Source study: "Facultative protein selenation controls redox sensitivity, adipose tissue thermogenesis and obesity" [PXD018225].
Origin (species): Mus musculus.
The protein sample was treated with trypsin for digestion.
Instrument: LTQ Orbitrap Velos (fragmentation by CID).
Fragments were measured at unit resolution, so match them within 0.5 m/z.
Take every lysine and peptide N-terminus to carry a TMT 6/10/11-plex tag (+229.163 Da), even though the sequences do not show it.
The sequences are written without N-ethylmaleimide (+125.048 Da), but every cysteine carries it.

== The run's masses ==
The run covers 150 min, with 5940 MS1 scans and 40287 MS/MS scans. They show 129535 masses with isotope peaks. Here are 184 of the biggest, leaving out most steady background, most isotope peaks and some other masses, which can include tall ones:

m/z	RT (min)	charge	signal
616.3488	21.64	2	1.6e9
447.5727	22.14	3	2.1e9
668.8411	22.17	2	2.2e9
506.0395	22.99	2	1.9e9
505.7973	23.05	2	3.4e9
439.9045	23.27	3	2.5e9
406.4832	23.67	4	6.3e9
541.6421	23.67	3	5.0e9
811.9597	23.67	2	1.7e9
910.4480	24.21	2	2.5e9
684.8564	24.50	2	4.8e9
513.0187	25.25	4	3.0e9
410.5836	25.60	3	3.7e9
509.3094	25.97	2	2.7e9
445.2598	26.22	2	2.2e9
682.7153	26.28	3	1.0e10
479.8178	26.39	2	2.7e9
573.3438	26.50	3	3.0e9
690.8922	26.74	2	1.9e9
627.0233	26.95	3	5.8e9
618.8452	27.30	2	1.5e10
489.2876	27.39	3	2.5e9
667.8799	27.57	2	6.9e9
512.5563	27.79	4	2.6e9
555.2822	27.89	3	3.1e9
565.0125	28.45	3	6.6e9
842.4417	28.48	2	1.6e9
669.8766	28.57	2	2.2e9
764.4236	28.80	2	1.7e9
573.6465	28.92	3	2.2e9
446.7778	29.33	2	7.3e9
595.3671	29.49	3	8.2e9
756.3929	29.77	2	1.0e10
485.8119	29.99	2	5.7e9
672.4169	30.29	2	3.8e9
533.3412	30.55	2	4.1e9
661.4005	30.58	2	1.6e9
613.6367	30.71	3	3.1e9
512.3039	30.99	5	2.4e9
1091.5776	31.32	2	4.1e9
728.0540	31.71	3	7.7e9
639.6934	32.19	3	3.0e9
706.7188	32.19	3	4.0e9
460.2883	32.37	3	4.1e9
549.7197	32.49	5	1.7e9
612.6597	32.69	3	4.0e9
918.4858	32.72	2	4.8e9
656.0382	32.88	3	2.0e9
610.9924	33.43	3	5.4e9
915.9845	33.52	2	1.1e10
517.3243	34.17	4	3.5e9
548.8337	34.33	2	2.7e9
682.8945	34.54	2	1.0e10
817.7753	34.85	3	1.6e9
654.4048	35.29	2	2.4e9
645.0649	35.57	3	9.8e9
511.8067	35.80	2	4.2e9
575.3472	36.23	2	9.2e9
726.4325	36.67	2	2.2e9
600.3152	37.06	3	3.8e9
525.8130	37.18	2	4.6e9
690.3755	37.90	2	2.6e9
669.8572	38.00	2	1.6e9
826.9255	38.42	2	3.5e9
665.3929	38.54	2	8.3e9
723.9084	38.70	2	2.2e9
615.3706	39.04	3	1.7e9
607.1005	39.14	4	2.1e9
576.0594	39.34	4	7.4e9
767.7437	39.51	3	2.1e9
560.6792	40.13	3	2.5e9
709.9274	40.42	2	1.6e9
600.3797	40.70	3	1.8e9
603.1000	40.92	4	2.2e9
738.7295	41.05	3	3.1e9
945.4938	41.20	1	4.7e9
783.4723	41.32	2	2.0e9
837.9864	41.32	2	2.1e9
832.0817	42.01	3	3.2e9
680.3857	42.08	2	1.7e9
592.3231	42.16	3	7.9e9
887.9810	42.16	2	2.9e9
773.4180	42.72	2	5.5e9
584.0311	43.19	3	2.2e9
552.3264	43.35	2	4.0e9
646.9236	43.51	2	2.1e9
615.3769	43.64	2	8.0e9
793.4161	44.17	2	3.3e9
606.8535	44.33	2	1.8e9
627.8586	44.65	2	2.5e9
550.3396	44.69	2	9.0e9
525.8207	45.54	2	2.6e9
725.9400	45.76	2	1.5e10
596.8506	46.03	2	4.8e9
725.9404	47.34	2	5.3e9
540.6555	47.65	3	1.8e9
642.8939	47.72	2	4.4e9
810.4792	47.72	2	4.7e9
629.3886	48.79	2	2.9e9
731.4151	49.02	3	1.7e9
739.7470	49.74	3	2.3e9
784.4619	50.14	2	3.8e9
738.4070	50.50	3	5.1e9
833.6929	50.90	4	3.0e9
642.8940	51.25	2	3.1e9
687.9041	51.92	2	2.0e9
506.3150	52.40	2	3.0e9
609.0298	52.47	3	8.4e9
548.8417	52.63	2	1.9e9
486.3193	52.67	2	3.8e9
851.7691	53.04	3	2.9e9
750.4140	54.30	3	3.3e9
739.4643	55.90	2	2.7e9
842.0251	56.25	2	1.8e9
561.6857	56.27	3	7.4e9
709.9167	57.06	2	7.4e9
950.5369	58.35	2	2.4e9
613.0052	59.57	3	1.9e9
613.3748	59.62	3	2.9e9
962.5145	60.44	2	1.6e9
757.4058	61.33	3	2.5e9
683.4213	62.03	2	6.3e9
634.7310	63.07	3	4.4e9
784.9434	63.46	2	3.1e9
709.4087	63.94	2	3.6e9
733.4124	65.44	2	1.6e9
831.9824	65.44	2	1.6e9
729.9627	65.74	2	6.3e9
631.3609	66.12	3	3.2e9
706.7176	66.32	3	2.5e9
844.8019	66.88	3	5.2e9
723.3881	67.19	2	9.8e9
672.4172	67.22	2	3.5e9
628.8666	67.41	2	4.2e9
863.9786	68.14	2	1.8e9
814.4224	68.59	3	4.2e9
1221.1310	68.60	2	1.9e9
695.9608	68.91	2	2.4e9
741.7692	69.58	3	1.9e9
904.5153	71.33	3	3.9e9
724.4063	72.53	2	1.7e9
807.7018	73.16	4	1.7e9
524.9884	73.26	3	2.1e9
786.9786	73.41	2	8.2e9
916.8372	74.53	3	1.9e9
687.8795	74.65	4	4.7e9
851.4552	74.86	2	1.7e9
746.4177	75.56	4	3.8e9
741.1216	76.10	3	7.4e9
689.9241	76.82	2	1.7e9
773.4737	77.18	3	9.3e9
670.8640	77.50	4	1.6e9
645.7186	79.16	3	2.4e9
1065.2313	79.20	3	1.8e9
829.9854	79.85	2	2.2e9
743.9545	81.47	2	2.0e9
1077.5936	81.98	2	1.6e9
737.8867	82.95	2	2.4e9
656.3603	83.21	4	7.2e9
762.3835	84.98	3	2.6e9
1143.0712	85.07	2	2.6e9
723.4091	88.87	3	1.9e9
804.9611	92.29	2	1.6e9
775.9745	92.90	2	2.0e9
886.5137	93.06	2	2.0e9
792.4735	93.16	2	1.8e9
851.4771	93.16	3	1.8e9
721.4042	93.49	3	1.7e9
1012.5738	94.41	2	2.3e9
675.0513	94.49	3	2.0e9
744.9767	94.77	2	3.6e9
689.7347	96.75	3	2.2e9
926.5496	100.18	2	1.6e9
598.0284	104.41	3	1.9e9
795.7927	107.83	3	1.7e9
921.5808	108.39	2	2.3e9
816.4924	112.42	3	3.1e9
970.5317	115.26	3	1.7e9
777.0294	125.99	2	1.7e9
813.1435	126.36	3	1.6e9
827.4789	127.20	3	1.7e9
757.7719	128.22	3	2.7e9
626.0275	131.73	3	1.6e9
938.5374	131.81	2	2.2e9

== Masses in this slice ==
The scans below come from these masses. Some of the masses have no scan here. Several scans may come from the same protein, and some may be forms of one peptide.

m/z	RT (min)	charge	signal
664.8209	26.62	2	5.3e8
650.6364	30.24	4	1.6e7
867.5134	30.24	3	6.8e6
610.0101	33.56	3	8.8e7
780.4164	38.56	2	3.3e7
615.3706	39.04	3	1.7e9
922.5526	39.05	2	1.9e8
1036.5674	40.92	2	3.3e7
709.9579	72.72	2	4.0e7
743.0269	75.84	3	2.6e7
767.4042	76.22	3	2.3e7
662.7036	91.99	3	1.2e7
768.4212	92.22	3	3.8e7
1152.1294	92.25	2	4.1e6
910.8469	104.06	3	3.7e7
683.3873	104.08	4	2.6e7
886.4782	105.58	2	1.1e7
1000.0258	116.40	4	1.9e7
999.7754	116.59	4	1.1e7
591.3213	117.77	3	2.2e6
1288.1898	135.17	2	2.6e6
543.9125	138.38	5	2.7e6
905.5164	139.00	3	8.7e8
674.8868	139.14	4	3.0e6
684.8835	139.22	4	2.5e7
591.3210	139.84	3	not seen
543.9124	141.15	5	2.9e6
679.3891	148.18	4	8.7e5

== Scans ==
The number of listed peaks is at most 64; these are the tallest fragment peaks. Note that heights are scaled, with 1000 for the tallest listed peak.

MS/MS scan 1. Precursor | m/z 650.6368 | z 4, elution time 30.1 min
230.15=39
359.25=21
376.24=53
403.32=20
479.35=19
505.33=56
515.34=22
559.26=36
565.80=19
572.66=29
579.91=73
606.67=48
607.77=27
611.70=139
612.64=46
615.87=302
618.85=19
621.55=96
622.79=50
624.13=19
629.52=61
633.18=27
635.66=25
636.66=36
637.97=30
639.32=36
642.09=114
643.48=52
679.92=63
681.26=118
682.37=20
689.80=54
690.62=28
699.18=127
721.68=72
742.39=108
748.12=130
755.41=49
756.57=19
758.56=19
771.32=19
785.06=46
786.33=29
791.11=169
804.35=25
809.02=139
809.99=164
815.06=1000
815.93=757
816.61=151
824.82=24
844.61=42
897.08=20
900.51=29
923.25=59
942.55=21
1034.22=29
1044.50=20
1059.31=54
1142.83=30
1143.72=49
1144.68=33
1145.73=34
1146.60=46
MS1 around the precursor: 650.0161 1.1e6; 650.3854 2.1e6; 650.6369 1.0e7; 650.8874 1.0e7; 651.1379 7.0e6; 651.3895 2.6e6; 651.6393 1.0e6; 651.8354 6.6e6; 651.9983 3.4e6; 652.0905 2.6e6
Fragment annotation: 376.24 (y1) | 505.33 (y2) | 642.09 (y3) | 755.41 (y4) | 621.55 (y6++) | 721.68 (y8++) | 681.26 (y11+++) | 748.12 (y13+++) | 559.26 (b3) | 515.34 (b5++) | 579.91 (b6++) | 679.92 (b8++) | 923.25 (b10++) | 699.18 (b12+++) | 742.39 (b13+++ or y13-NH3+++) | 756.57 (y4 M+1)
Interpretation: EAELKEAEKELHEK (confident, 99%)
From: Septin-11 (Septin11, Q8C1B7) (or a close relative)

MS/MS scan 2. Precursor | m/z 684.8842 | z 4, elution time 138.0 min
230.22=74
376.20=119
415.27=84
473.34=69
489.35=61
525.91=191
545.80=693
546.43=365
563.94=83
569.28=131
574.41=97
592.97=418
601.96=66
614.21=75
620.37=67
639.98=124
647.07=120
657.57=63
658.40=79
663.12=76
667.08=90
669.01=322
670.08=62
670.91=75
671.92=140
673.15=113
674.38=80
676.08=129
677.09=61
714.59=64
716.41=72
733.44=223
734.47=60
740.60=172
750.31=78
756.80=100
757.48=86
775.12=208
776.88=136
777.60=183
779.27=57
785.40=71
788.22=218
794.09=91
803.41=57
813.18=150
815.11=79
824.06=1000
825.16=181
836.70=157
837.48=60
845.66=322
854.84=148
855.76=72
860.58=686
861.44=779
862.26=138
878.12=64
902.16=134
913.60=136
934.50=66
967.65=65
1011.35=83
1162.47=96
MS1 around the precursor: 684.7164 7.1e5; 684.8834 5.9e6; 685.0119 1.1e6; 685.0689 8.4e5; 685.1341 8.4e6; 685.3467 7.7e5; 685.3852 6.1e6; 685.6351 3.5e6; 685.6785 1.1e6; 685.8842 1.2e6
Fragment annotation: -
Interpretation: no peptide assigned

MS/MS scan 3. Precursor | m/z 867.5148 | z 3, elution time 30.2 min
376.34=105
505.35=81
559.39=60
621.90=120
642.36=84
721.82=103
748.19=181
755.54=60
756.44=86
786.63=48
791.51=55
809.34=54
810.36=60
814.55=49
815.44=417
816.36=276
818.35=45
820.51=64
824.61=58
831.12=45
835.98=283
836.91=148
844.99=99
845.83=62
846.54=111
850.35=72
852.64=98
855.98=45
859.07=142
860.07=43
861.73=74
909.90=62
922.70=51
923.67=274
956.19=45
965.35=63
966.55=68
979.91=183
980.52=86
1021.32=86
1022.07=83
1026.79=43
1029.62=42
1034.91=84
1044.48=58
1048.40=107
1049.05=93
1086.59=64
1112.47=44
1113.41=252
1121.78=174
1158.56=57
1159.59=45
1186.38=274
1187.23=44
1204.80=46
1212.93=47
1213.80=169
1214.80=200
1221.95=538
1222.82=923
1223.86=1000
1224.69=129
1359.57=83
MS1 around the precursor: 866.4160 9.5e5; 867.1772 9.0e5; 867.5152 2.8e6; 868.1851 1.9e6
Fragment annotation: 376.34 (y1) | 505.35 (y2) | 642.36 (y3) | 755.54 (y4) | 721.82 (y8++) | 1021.32 (y11++) | 559.39 (b3) | 1029.62 (b5) | 1158.56 (b6) | 979.91 (b11++) | 1048.40 (b12++) | 1223.86 (y6-H2O) | 1159.59 (b6 M+1) | 1224.69 (y6-H2O M+1)
Interpretation: EAELKEAEKELHEK selected as M+1 (confident, 98%)
From: Septin-11 (Septin11, Q8C1B7) (or a close relative)

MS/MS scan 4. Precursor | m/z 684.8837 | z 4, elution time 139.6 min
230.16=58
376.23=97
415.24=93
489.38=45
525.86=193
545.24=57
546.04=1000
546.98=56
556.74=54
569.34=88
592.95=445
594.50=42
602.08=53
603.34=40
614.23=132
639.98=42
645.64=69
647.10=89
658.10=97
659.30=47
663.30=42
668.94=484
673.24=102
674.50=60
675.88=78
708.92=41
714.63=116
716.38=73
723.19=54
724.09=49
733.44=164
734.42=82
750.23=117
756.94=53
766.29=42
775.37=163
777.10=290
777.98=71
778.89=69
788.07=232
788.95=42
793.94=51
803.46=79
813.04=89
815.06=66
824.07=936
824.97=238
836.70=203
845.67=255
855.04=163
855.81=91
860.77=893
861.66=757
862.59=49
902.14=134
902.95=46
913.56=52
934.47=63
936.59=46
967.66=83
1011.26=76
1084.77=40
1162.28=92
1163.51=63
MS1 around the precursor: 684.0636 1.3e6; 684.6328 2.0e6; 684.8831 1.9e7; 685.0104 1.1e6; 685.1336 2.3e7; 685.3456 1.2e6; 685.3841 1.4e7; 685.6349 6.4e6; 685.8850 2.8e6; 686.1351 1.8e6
Fragment annotation: 376.23 (y1) | 489.38 (y2) | 733.44 (y4) | 546.04 (y5++) | 658.10 (y7++) | 714.63 (y8++) | 788.07 (y9++) | 525.86 (y9+++) | 845.67 (y10++) | 902.14 (y11++) | 967.66 (y12++) | 1011.26 (y13++) | 1084.77 (y14++) | 813.04 (y17+++) | 415.24 (b2) | 569.34 (b4) | 803.46 (b6) | 934.47 (b7) | 824.07 (b13++) | 734.42 (y4 M+1)
Interpretation: ANPGFSMLDFLSDKPFIK and a sodium ion in place of a proton (+21.982 Da), position not fixed by the fragments (probable, 90%)
From: Adipocyte plasma membrane-associated protein (Apmap, Q9D7N9)

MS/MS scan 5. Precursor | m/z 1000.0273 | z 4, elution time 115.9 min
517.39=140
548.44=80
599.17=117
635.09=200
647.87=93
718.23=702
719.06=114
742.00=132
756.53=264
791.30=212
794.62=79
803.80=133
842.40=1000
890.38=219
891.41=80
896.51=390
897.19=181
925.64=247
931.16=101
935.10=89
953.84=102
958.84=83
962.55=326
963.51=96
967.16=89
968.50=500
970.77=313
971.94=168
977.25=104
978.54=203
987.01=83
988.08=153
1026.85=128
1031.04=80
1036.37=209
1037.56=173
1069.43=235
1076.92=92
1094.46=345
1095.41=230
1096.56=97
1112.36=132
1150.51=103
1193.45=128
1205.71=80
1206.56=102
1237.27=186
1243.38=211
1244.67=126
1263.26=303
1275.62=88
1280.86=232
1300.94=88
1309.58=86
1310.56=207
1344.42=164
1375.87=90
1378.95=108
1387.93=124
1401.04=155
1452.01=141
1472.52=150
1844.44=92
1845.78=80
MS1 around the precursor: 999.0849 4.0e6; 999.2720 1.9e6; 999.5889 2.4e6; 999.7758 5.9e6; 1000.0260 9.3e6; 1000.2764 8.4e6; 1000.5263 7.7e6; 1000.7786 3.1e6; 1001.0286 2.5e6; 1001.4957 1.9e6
Fragment annotation: 791.30 (y6) | 890.38 (y7) | 1094.46 (y9) | 1309.58 (y11) | 1472.52 (y12) | 794.62 (y13++) | 1243.38 (y19++) | 1300.94 (y20++) | 1401.04 (y22++) | 517.39 (b4++) | 599.17 (b5++) | 756.53 (b8++) | 935.10 (b9++) | 970.77 (b10++) | 1076.92 (b12++) | 1112.36 (b13++) | 742.00 (b13+++) | 842.40 (b15+++) | 1344.42 (b16++) | 896.51 (b16+++) | 1387.93 (b17++) | 925.64 (b17+++) | 1452.01 (b18++) | 968.50 (b18+++) | 1036.37 (b20+++) | 1069.43 (b21+++) | 1150.51 (b23+++) | 1193.45 (b24+++) | 1845.78 (b25-H2O++) | 891.41 (y7 M+1) | 1095.41 (y9 M+1)
Interpretation: FKLWYTVDKAPDAWDYSQGFVNEEMIR selected as M+1 (confident, 98%)
From: NADH-cytochrome b5 reductase 3 (Cyb5r3, Q9DCN2)

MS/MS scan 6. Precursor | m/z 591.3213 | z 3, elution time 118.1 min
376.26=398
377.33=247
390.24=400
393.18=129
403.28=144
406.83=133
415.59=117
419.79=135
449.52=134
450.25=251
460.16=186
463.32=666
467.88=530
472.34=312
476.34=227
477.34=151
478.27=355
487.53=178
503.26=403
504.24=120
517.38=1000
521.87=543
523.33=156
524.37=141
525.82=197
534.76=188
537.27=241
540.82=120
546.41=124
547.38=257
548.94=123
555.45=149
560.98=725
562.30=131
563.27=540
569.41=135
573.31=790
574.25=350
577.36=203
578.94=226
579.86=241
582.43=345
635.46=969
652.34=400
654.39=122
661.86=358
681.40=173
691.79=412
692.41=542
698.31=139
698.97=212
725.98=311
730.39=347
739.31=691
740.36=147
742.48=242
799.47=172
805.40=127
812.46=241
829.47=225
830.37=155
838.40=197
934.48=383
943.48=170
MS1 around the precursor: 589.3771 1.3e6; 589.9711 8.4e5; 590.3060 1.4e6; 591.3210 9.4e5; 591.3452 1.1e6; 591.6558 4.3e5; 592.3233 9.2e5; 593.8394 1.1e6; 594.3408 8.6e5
Fragment annotation: 450.25 (y4) | 537.27 (y5) | 652.34 (y6) | 739.31 (y7) | 838.40 (y8) | 419.79 (y8++) | 540.82 (y10++) | 692.41 (b4) | 805.40 (b5) | 934.48 (b6) | 517.38 (b7++) | 560.98 (b8++) | 661.86 (b10++) | 725.98 (b12++) | 799.47 (b13++) | 393.18 (y3 or b1) | 681.40 (b11-H2O++ or y13-H2O++) | 740.36 (y7 M+1)
Interpretation: YSLVLEVSDSGAFR (confident, 99%)
From: Adipocyte plasma membrane-associated protein (Apmap, Q9D7N9)

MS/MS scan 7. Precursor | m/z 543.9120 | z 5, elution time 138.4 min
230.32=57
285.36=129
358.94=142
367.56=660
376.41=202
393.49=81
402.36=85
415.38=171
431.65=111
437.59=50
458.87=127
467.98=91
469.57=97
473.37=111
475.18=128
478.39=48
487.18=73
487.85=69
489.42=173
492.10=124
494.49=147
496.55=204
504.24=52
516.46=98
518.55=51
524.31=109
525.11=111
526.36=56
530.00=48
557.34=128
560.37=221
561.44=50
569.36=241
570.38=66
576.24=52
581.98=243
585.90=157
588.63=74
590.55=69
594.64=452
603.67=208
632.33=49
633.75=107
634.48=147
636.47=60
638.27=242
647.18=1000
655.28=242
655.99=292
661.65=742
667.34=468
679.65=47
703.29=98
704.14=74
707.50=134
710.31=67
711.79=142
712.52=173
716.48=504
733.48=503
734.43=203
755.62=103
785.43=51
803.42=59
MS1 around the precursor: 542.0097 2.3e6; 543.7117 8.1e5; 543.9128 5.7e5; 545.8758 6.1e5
Fragment annotation: 376.41 (y1) | 489.42 (y2) | 636.47 (y3) | 733.48 (y4) | 367.56 (y4++) | 603.67 (y6++) | 647.18 (y7++) | 594.64 (y11+++) | 667.34 (y13+++) | 415.38 (b2) | 569.36 (b4) | 716.48 (b5) | 803.42 (b6) | 581.98 (b9++) | 755.62 (b12++) | 785.43 (b6-H2O) | 570.38 (b4 M+1) | 734.43 (y4 M+1)
Interpretation: ANPGFSMLDFLSDKPFIK selected as M+1 (confident, 99%)
From: Adipocyte plasma membrane-associated protein (Apmap, Q9D7N9)

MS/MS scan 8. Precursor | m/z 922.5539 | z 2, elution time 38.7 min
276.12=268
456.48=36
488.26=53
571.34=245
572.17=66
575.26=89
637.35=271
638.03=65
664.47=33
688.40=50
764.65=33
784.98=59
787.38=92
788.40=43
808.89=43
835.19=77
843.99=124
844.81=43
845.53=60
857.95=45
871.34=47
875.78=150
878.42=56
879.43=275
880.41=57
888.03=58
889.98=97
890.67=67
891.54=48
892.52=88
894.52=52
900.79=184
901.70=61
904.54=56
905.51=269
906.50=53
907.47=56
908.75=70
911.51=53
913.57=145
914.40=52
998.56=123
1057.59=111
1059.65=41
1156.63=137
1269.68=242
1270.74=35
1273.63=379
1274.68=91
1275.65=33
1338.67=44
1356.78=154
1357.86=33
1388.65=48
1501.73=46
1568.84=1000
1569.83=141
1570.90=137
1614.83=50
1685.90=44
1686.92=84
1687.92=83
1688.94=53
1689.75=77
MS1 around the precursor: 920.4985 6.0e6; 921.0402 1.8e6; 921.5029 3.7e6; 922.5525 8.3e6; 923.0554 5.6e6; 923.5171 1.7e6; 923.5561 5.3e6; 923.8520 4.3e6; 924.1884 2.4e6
Fragment annotation: 276.12 (y2) | 488.26 (y4) | 575.26 (y5) | 688.40 (y6) | 787.38 (y7) | 1273.63 (y9) | 637.35 (y9++) | 1388.65 (y10) | 1501.73 (y11) | 571.34 (b3) | 1057.59 (b5) | 1156.63 (b6) | 1269.68 (b7) | 1356.78 (b8) | 1568.84 (b10) | 911.51 (b4-NH3) | 1338.67 (b8-H2O) | 913.57 (p-H2O++) | 572.17 (b3 M+1) | 788.40 (y7 M+1) | 1270.74 (b7 M+1) | 1274.68 (y9 M+1) | 1357.86 (b8 M+1) | 1569.83 (b10 M+1)
Interpretation: LIDKEVISPDTR (confident, 99%)
From: NADH-cytochrome b5 reductase 3 (Cyb5r3, Q9DCN2)

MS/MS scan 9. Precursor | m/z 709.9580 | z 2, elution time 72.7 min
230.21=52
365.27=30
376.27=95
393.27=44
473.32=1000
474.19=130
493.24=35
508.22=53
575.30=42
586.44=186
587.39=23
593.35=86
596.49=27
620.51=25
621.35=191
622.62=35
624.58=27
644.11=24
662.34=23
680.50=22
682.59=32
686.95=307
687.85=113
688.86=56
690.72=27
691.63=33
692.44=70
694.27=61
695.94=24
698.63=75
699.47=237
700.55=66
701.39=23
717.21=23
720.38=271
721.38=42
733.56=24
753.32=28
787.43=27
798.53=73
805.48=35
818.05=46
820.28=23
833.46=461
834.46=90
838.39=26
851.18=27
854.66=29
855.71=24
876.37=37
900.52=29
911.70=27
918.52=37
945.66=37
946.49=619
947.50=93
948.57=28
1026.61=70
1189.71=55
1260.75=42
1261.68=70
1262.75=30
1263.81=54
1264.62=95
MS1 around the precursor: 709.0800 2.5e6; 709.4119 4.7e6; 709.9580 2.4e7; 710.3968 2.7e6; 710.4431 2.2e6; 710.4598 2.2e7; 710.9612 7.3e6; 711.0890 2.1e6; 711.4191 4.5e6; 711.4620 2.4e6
Fragment annotation: 376.27 (y1) | 473.32 (y2) | 586.44 (y3) | 699.47 (y4) | 798.53 (y5) | 1026.61 (y7) | 393.27 (b1) | 621.35 (b3) | 720.38 (b4) | 833.46 (b5) | 946.49 (b6) | 365.27 (a1) | 593.35 (a3) | 692.44 (a4) | 805.48 (a5) | 918.52 (a6) | 587.39 (y3 M+1) | 700.55 (y4 M+1) | 721.38 (b4 M+1) | 834.46 (b5 M+1) | 947.50 (b6 M+1)
Interpretation: YVEVILPK (confident, 99%)
From: Nuclear GTPase SLIP-GC (Nuggc, D3YWJ0)

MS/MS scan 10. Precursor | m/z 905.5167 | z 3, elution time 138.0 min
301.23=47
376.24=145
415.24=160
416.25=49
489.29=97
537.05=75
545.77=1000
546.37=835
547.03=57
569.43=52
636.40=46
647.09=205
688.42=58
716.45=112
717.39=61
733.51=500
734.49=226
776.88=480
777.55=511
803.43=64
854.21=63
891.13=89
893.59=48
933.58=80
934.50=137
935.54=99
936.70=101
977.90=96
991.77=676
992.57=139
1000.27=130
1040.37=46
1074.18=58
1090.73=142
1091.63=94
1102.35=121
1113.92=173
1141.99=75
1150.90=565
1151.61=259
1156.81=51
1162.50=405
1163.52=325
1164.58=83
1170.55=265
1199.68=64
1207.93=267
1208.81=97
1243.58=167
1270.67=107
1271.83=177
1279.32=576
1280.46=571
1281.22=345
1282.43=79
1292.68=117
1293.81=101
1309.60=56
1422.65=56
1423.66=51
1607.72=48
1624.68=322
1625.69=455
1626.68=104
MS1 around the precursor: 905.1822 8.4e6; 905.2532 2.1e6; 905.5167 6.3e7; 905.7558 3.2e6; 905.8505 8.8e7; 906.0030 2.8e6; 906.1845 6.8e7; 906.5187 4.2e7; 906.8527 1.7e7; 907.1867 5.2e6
Against scan 4, this peptide measures about 21.98 Da lighter. Shared peaks include scan 4's b2, b4, b6, b7, y1, y2, y4 and y5++. Shifted by that mass, divided by the ion's charge: scan 4's y7++ to 647.09, y9++ to 776.88, y11++ to 891.13, y13++ to 1000.27.
Fragment annotation: 376.24 (y1) | 489.29 (y2) | 636.40 (y3) | 733.51 (y4) | 1090.73 (y5) | 545.77 (y5++) | 1292.68 (y7) | 647.09 (y7++) | 776.88 (y9++) | 891.13 (y11++) | 1000.27 (y13++) | 1102.35 (y15++) | 1150.90 (y16++) | 1207.93 (y17++) | 301.23 (b1) | 415.24 (b2) | 569.43 (b4) | 803.43 (b6) | 934.50 (b7) | 1162.50 (b9) | 1309.60 (b10) | 1422.65 (b11) | 1624.68 (b13) | 991.77 (b14++) | 1040.37 (b15++) | 1113.92 (b16++) | 1170.55 (b17++) | 1607.72 (b13-NH3) | 688.42 (a5) | 716.45 (b5 or y4-NH3) | 416.25 (b2 M+1) | 734.49 (y4 M+1) | 935.54 (b7 M+1) | 1091.63 (y5 M+1) | 1163.52 (b9 M+1) | 1293.81 (y7 M+1) | 1423.66 (b11 M+1)
Interpretation: ANPGFSMLDFLSDKPFIK (confident, 99%)
From: Adipocyte plasma membrane-associated protein (Apmap, Q9D7N9)

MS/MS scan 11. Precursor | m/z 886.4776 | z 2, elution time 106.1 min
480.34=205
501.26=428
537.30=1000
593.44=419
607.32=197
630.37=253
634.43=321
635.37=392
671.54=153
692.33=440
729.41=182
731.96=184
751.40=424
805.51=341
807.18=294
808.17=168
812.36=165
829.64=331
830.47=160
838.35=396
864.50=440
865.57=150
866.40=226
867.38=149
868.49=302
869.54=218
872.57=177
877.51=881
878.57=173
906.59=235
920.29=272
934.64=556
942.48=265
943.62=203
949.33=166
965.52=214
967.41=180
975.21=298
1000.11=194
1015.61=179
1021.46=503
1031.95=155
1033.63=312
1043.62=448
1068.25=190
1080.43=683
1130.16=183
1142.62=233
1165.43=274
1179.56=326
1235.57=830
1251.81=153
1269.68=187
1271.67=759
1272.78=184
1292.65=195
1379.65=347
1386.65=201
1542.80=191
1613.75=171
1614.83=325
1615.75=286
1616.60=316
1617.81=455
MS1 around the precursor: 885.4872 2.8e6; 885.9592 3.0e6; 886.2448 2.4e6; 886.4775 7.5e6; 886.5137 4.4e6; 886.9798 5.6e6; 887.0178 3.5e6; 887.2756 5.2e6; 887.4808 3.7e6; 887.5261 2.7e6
Same neutral mass as scan 6, at another charge, but 12 min earlier. Shared peaks include that scan's b4, b5, b6, y5 and y8.
Fragment annotation: 537.30 (y5) | 838.35 (y8) | 967.41 (y9) | 1080.43 (y10) | 1179.56 (y11) | 1292.65 (y12) | 1379.65 (y13) | 480.34 (b2) | 593.44 (b3) | 692.33 (b4) | 805.51 (b5) | 934.64 (b6) | 1033.63 (b7) | 1235.57 (b9) | 949.33 (y9-H2O) | 1015.61 (b7-H2O) | 906.59 (a6) | 877.51 (p-H2O++)
Interpretation: YSLVLEVSDSGAFR (confident, 99%)
From: Adipocyte plasma membrane-associated protein (Apmap, Q9D7N9)

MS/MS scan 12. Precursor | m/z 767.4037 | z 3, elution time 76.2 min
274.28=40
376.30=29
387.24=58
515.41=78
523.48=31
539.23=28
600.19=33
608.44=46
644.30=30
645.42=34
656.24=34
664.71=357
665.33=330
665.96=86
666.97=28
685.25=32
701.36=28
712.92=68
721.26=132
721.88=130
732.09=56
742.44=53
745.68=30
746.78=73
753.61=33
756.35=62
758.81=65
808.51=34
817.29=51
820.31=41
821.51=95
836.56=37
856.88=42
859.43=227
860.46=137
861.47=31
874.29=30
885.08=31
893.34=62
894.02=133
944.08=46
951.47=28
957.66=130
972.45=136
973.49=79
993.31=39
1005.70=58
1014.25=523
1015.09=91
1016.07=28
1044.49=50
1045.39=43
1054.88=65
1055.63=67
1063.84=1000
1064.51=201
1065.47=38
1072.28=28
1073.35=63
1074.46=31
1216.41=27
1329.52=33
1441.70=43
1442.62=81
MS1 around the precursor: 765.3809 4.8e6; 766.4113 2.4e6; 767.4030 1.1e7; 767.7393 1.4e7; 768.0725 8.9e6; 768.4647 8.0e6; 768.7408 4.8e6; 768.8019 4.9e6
Fragment annotation: 274.28 (y2) | 387.24 (y3) | 515.41 (y4) | 644.30 (y5) | 859.43 (y7) | 972.45 (y8) | 742.44 (y14++) | 821.51 (y16++) | 817.29 (b6) | 874.29 (b7) | 1044.49 (b9) | 608.44 (b11++) | 664.71 (b12++) | 1441.70 (b13) | 721.26 (b13++) | 957.66 (b17++) | 1014.25 (b18++) | 1063.84 (b19++) | 860.46 (y7 M+1) | 973.49 (y8 M+1)
Interpretation: CSGGSAGGLGNLISQEQLVR (probable, 90%)
From: Glycerol-3-phosphate acyltransferase 1, mitochondrial (Gpam, Q61586)

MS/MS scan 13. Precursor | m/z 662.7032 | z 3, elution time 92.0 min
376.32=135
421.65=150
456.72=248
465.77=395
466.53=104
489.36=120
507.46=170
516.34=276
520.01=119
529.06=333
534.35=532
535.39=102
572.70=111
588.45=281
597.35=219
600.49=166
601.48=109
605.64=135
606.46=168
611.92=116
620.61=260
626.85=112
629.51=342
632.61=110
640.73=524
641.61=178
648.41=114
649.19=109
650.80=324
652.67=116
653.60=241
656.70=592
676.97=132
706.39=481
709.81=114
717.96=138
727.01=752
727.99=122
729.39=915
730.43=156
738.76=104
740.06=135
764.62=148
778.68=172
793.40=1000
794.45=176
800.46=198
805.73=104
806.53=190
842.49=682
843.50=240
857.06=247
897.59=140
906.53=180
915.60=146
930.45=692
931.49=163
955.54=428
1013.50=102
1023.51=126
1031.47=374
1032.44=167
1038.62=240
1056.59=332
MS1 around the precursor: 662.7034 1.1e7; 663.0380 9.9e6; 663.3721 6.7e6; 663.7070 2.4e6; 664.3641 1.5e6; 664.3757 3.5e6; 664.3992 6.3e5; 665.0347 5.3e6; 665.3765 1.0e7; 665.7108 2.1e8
Fragment annotation: 534.35 (y4) | 706.39 (y6) | 793.40 (y7) | 930.45 (y8) | 465.77 (y8++) | 1031.47 (y9) | 572.70 (y10++) | 629.51 (y11++) | 842.49 (b6) | 955.54 (b7) | 1056.59 (b8) | 529.06 (b8++) | 597.35 (b9++) | 640.73 (b10++) | 727.01 (b12++) | 800.46 (b13++) | 857.06 (b14++) | 906.53 (b15++) | 1038.62 (b8-H2O) | 588.45 (b9-H2O++) | 717.96 (b12-H2O++) | 897.59 (b15-H2O++) | 516.34 (y9++ or y4-H2O) | 729.39 (b5 or y13++) | 656.70 (p-H2O+++) | 535.39 (y4 M+1) | 794.45 (y7 M+1) | 931.49 (y8 M+1) | 1032.44 (y9 M+1)
Interpretation: AEVAELLTHSGDFLVR (confident, 99%)
From: Tyrosine-protein kinase Fes/Fps (Fes, P16879)

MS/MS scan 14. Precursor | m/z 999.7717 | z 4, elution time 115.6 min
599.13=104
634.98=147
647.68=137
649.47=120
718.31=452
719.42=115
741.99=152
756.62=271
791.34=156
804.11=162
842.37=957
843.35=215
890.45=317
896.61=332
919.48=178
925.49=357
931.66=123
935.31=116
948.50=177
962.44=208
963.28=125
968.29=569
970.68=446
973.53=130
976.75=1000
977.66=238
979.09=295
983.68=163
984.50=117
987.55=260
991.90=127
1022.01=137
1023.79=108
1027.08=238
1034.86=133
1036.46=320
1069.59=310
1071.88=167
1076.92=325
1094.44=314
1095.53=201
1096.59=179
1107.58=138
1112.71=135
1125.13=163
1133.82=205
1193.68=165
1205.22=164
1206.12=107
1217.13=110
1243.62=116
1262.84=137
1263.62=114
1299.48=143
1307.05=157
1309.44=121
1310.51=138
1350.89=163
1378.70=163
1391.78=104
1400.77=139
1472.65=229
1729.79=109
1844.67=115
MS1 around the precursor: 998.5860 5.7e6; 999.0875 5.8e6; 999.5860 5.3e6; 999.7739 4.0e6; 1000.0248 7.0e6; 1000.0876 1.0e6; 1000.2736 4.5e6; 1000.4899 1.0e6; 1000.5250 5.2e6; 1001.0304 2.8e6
Fragment annotation: 791.34 (y6) | 890.45 (y7) | 1094.44 (y9) | 1309.44 (y11) | 1472.65 (y12) | 1844.67 (y15) | 1400.77 (y22++) | 599.13 (b5++) | 649.47 (b6++) | 756.62 (b8++) | 935.31 (b9++) | 970.68 (b10++) | 1076.92 (b12++) | 741.99 (b13+++) | 1205.22 (b14++) | 804.11 (b14+++) | 1262.84 (b15++) | 842.37 (b15+++) | 896.61 (b16+++) | 925.49 (b17+++) | 968.29 (b18+++) | 1036.46 (b20+++) | 1069.59 (b21+++) | 1107.58 (b22+++) | 1391.78 (y22-H2O++) | 1378.70 (b17-H2O++ or b7-H2O) | 1095.53 (y9 M+1)
Interpretation: FKLWYTVDKAPDAWDYSQGFVNEEMIR (confident, 99%)
From: NADH-cytochrome b5 reductase 3 (Cyb5r3, Q9DCN2)

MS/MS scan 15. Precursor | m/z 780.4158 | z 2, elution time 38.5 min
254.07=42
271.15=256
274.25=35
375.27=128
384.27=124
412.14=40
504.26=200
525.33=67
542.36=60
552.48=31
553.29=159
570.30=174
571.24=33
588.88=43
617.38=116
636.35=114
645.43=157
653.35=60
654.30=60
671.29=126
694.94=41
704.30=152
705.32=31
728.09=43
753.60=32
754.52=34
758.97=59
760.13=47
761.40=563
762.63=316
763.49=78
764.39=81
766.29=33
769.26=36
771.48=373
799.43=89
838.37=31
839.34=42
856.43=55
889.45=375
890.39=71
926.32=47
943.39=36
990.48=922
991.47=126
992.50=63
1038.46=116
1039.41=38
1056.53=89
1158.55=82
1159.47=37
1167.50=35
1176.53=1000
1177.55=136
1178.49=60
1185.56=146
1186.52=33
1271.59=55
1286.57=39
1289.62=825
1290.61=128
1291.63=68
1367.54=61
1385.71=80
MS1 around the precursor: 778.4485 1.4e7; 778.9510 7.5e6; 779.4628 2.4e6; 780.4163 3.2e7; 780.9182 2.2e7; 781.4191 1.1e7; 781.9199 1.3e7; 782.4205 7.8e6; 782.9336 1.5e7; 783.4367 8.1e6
Fragment annotation: -
Interpretation: none found

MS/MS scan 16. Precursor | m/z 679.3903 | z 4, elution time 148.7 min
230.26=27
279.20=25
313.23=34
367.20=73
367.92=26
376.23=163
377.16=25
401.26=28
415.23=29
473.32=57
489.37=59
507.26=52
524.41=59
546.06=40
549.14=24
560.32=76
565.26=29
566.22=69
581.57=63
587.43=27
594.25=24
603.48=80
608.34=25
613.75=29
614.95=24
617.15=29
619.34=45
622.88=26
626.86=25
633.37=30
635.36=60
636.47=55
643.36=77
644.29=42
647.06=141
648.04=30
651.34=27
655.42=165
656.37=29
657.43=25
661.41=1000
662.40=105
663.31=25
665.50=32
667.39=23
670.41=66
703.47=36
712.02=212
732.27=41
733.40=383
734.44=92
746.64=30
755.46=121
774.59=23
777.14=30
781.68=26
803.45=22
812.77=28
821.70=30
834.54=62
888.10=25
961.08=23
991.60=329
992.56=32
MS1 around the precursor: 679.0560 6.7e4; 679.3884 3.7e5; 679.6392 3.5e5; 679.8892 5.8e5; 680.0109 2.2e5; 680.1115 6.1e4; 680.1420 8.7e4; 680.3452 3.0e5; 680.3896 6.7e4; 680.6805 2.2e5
The same neutral mass as scan 10, in a different charge state, but 11 min later. The peaks in common include that scan's b2, b6, b14++, y1, y2, y4, y7++ and y9++.
Fragment annotation: 376.23 (y1) | 489.37 (y2) | 733.40 (y4) | 603.48 (y6++) | 647.06 (y7++) | 777.14 (y9++) | 834.54 (y10++) | 415.23 (b2) | 803.45 (b6) | 655.42 (b10++) | 712.02 (b11++) | 755.46 (b12++) | 991.60 (b14++) | 377.16 (y1 M+1) | 734.44 (y4 M+1)
Interpretation: ANPGFSMLDFLSDKPFIK (confident, 99%)
From: Adipocyte plasma membrane-associated protein (Apmap, Q9D7N9)

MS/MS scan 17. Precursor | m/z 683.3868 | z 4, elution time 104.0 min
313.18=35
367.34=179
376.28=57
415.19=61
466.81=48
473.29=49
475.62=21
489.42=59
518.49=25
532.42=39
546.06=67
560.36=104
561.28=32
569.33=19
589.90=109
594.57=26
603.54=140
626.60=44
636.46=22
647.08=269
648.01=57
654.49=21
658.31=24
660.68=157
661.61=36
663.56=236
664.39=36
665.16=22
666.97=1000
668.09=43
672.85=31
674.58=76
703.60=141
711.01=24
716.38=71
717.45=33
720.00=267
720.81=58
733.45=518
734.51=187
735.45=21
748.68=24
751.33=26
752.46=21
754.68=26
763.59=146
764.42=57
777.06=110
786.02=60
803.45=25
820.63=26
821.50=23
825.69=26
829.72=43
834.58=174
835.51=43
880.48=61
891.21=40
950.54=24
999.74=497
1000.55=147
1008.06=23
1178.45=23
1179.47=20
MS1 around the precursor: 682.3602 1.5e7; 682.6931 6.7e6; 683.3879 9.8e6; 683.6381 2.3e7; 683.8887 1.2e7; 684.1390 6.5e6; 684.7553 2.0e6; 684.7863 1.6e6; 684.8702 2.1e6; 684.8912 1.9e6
Relative to scan 16, this peptide measures about 15.99 Da heavier. The peaks in common include that scan's b6, y1, y2, y4, y6++, y7++, y9++ and y10++. Moved by the same mass, divided by the ion's charge: scan 16's b10++ to 663.56, b11++ to 720.00, b12++ to 763.59, b14++ to 999.74.
Fragment annotation: 376.28 (y1) | 489.42 (y2) | 636.46 (y3) | 733.45 (y4) | 367.34 (y4++) | 603.54 (y6++) | 647.08 (y7++) | 703.60 (y8++) | 777.06 (y9++) | 834.58 (y10++) | 891.21 (y11++) | 1008.06 (y13++) | 415.19 (b2) | 569.33 (b4) | 716.38 (b5) | 803.45 (b6) | 950.54 (b7) | 589.90 (b9++) | 663.56 (b10++) | 720.00 (b11++) | 763.59 (b12++) | 999.74 (b14++) | 717.45 (b5 M+1) | 734.51 (y4 M+1)
Interpretation: ANPGFSM(+15.99)LDFLSDKPFIK (confident, 99%)
From: Adipocyte plasma membrane-associated protein (Apmap, Q9D7N9)

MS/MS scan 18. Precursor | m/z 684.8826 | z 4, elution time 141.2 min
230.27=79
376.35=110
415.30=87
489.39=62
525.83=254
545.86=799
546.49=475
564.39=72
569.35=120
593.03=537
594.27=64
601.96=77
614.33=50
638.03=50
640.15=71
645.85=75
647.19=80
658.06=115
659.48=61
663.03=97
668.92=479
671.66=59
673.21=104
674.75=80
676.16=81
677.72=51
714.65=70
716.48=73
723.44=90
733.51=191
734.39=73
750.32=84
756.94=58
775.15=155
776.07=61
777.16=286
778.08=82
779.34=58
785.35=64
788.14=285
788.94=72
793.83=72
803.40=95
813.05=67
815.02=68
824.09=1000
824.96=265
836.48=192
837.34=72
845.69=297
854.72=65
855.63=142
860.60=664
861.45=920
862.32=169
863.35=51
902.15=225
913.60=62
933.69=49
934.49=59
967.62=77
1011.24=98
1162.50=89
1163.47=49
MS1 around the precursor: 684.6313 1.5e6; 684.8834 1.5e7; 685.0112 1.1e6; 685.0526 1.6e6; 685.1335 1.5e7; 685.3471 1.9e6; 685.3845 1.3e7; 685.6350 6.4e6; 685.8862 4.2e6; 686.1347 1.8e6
Fragment annotation: -
Interpretation: no reliable match

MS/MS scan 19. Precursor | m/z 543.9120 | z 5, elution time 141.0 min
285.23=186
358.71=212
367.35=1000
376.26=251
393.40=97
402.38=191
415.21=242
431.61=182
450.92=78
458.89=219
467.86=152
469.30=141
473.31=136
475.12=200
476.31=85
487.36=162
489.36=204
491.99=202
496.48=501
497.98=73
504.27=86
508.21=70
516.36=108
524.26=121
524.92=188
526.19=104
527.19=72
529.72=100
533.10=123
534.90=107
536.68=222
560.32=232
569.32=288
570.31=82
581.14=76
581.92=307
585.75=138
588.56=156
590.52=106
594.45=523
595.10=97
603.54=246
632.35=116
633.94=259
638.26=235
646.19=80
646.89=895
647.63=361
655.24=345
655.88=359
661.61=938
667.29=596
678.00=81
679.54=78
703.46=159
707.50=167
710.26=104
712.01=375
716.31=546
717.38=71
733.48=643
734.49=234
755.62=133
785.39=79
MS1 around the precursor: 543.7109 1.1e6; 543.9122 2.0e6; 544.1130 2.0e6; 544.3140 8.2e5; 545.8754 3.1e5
Fragment annotation: 376.26 (y1) | 489.36 (y2) | 733.48 (y4) | 367.35 (y4++) | 603.54 (y6++) | 594.45 (y11+++) | 667.29 (y13+++) | 415.21 (b2) | 569.32 (b4) | 581.92 (b9++) | 655.24 (b10++) | 712.01 (b11++) | 755.62 (b12++) | 785.39 (b6-H2O) | 716.31 (b5 or y14+++) | 570.31 (b4 M+1) | 734.49 (y4 M+1)
Interpretation: ANPGFSMLDFLSDKPFIK selected as M+1 (confident, 99%)
From: Adipocyte plasma membrane-associated protein (Apmap, Q9D7N9)

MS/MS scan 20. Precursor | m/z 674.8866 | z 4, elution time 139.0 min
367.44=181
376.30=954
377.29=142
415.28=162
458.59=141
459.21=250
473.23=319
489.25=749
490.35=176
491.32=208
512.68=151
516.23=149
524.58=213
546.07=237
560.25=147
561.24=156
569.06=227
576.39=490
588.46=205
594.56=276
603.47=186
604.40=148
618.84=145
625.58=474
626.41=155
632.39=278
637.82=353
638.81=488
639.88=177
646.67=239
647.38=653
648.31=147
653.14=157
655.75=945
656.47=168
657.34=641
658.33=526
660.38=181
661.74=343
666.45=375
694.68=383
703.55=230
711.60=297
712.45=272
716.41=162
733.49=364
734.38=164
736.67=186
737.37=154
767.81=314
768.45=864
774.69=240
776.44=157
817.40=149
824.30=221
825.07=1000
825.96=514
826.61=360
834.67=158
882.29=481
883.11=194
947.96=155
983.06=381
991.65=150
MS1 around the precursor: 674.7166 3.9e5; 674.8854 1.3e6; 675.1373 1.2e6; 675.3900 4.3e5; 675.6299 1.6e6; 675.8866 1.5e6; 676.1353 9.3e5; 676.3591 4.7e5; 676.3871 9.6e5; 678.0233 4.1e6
Fragment annotation: -
Interpretation: no reliable match

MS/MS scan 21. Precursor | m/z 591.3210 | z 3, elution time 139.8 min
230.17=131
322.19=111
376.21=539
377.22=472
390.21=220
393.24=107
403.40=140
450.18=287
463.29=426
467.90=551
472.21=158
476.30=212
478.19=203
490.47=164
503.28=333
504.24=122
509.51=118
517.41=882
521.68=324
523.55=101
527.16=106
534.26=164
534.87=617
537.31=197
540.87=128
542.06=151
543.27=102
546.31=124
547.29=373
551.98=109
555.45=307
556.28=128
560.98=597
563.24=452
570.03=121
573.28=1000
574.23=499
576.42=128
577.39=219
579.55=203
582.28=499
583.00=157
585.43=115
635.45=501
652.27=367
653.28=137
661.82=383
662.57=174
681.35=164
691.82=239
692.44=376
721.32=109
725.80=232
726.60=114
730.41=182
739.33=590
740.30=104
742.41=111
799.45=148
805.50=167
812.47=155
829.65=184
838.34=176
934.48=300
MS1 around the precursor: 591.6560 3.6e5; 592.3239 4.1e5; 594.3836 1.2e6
The same neutral mass as scan 11, in a different charge state, but 34 min later. Shared peaks include scan 11's b4, b5, b6, y5 and y8.
Fragment annotation: 322.19 (y2) | 450.18 (y4) | 537.31 (y5) | 652.27 (y6) | 739.33 (y7) | 838.34 (y8) | 540.87 (y10++) | 692.44 (b4) | 805.50 (b5) | 934.48 (b6) | 517.41 (b7++) | 560.98 (b8++) | 661.82 (b10++) | 725.80 (b12++) | 799.45 (b13++) | 551.98 (b8-H2O++) | 393.24 (y3 or b1) | 681.35 (b11-H2O++ or y13-H2O++) | 585.43 (p-H2O+++) | 653.28 (y6 M+1) | 740.30 (y7 M+1)
Interpretation: YSLVLEVSDSGAFR (confident, 99%)
From: Adipocyte plasma membrane-associated protein (Apmap, Q9D7N9)

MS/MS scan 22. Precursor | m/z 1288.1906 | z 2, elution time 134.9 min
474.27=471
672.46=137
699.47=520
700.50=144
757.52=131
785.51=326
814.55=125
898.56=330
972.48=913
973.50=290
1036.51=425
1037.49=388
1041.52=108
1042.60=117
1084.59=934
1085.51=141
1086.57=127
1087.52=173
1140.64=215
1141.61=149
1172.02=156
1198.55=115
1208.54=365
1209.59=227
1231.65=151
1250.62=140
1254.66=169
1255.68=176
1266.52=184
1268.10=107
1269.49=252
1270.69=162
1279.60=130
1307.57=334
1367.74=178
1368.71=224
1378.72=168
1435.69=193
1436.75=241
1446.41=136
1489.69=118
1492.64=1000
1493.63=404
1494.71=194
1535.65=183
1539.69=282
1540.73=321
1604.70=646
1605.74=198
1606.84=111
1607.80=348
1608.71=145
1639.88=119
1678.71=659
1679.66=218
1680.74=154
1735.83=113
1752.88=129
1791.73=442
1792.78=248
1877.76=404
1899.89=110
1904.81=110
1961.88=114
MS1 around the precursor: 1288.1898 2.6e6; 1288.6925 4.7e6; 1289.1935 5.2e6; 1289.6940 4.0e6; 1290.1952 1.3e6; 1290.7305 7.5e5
Fragment annotation: 1036.51 (y10) | 1208.54 (y12) | 1435.69 (y14) | 1041.52 (b8) | 1140.64 (b9) | 1254.66 (b10) | 1367.74 (b11) | 1539.69 (b13) | 1141.61 (b9 M+1) | 1209.59 (y12 M+1) | 1540.73 (b13 M+1)
Interpretation: QLSGPESIVNIGDVLFTGTADGR (possible, 60%)
From: Adipocyte plasma membrane-associated protein (Apmap, Q9D7N9), if the peptide is right

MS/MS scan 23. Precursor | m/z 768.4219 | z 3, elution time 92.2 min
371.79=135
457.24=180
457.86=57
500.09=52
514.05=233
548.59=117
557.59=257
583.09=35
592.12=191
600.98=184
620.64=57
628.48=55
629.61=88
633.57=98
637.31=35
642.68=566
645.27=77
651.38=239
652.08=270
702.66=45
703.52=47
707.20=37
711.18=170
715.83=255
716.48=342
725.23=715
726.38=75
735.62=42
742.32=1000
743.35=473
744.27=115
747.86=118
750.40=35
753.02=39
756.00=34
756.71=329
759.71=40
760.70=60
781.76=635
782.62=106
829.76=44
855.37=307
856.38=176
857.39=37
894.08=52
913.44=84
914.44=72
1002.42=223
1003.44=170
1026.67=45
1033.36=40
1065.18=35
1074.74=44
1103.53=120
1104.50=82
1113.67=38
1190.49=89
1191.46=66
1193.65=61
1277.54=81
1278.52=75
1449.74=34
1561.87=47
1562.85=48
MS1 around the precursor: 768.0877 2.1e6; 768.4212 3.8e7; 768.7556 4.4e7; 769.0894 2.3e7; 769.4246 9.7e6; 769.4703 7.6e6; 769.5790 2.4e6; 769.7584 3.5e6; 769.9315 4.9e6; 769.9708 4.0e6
Fragment annotation: 645.27 (y4) | 742.32 (y5) | 371.79 (y5++) | 855.37 (y6) | 1002.42 (y7) | 1103.53 (y8) | 1190.49 (y9) | 1277.54 (y10) | 913.44 (b6) | 1026.67 (b7) | 514.05 (b7++) | 1113.67 (b8) | 557.59 (b8++) | 600.98 (b9++) | 651.38 (b10++) | 725.23 (b11++) | 1561.87 (b12) | 781.76 (b12++) | 894.08 (b14++) | 1065.18 (b16++) | 500.09 (y3-NH3) | 548.59 (b8-H2O++) | 592.12 (b9-H2O++) | 642.68 (b10-H2O++) | 715.83 (b11-H2O++) | 457.24 (a2 or b6++) | 743.35 (y5 M+1) | 856.38 (y6 M+1) | 1003.44 (y7 M+1) | 1104.50 (y8 M+1) | 1191.46 (y9 M+1) | 1278.52 (y10 M+1) | 1562.85 (b12 M+1)
Interpretation: RVSVLELSSTFLPQCNR (confident, 99%)
From: Glycerol-3-phosphate acyltransferase 1, mitochondrial (Gpam, Q61586)

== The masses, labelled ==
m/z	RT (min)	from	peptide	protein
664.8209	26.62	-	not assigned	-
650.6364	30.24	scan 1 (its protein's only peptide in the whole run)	EAELKEAEKELHEK	Septin11 (or a close relative) (rests on one peptide)
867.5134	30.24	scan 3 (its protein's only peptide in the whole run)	EAELKEAEKELHEK selected as M+1	Septin11 (or a close relative) (rests on one peptide)
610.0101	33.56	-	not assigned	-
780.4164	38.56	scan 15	not assigned	-
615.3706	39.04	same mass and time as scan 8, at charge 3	LIDKEVISPDTR	Cyb5r3
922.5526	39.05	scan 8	LIDKEVISPDTR	Cyb5r3
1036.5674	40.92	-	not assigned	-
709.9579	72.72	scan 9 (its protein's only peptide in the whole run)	YVEVILPK	Nuggc (rests on one peptide)
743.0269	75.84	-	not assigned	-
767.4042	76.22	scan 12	CSGGSAGGLGNLISQEQLVR	Gpam
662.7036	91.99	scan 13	AEVAELLTHSGDFLVR	Fes
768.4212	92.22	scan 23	RVSVLELSSTFLPQCNR	Gpam
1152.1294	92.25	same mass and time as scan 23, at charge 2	RVSVLELSSTFLPQCNR	Gpam
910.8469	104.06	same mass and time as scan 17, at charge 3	ANPGFSM(+15.99)LDFLSDKPFIK	Apmap
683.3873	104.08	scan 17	ANPGFSM(+15.99)LDFLSDKPFIK	Apmap
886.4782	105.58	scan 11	YSLVLEVSDSGAFR	Apmap
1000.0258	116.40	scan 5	FKLWYTVDKAPDAWDYSQGFVNEEMIR selected as M+1	Cyb5r3
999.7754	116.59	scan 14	FKLWYTVDKAPDAWDYSQGFVNEEMIR	Cyb5r3
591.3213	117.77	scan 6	YSLVLEVSDSGAFR	Apmap
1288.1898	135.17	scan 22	QLSGPESIVNIGDVLFTGTADGR (uncertain)	Apmap, if the peptide is right
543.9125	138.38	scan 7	ANPGFSMLDFLSDKPFIK selected as M+1	Apmap
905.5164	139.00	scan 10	ANPGFSMLDFLSDKPFIK	Apmap
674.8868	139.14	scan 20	not assigned	-
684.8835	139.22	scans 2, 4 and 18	ANPGFSMLDFLSDKPFIK with a sodium ion in place of a proton (+21.982 Da) (unlocalised)	Apmap
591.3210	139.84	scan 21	YSLVLEVSDSGAFR	Apmap
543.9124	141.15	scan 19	ANPGFSMLDFLSDKPFIK selected as M+1	Apmap
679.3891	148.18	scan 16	ANPGFSMLDFLSDKPFIK	Apmap

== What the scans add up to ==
- Scans 4, 6, 7, 10, 11, 16, 17, 19 and 21: 2 peptides of Adipocyte plasma membrane-associated protein (Apmap, Q9D7N9). These scans cover residues 324-341 and 360-373 of its 415 residues. Scan 22 may belong here too.
- Scans 5, 8 and 14: 2 peptides of NADH-cytochrome b5 reductase 3 (Cyb5r3, Q9DCN2). These scans cover residues 47-58 and 233-259 of its 301 residues.
- Scans 12 and 23: 2 peptides of Glycerol-3-phosphate acyltransferase 1, mitochondrial (Gpam, Q61586). These scans cover residues 598-617 and 798-814 of its 827 residues.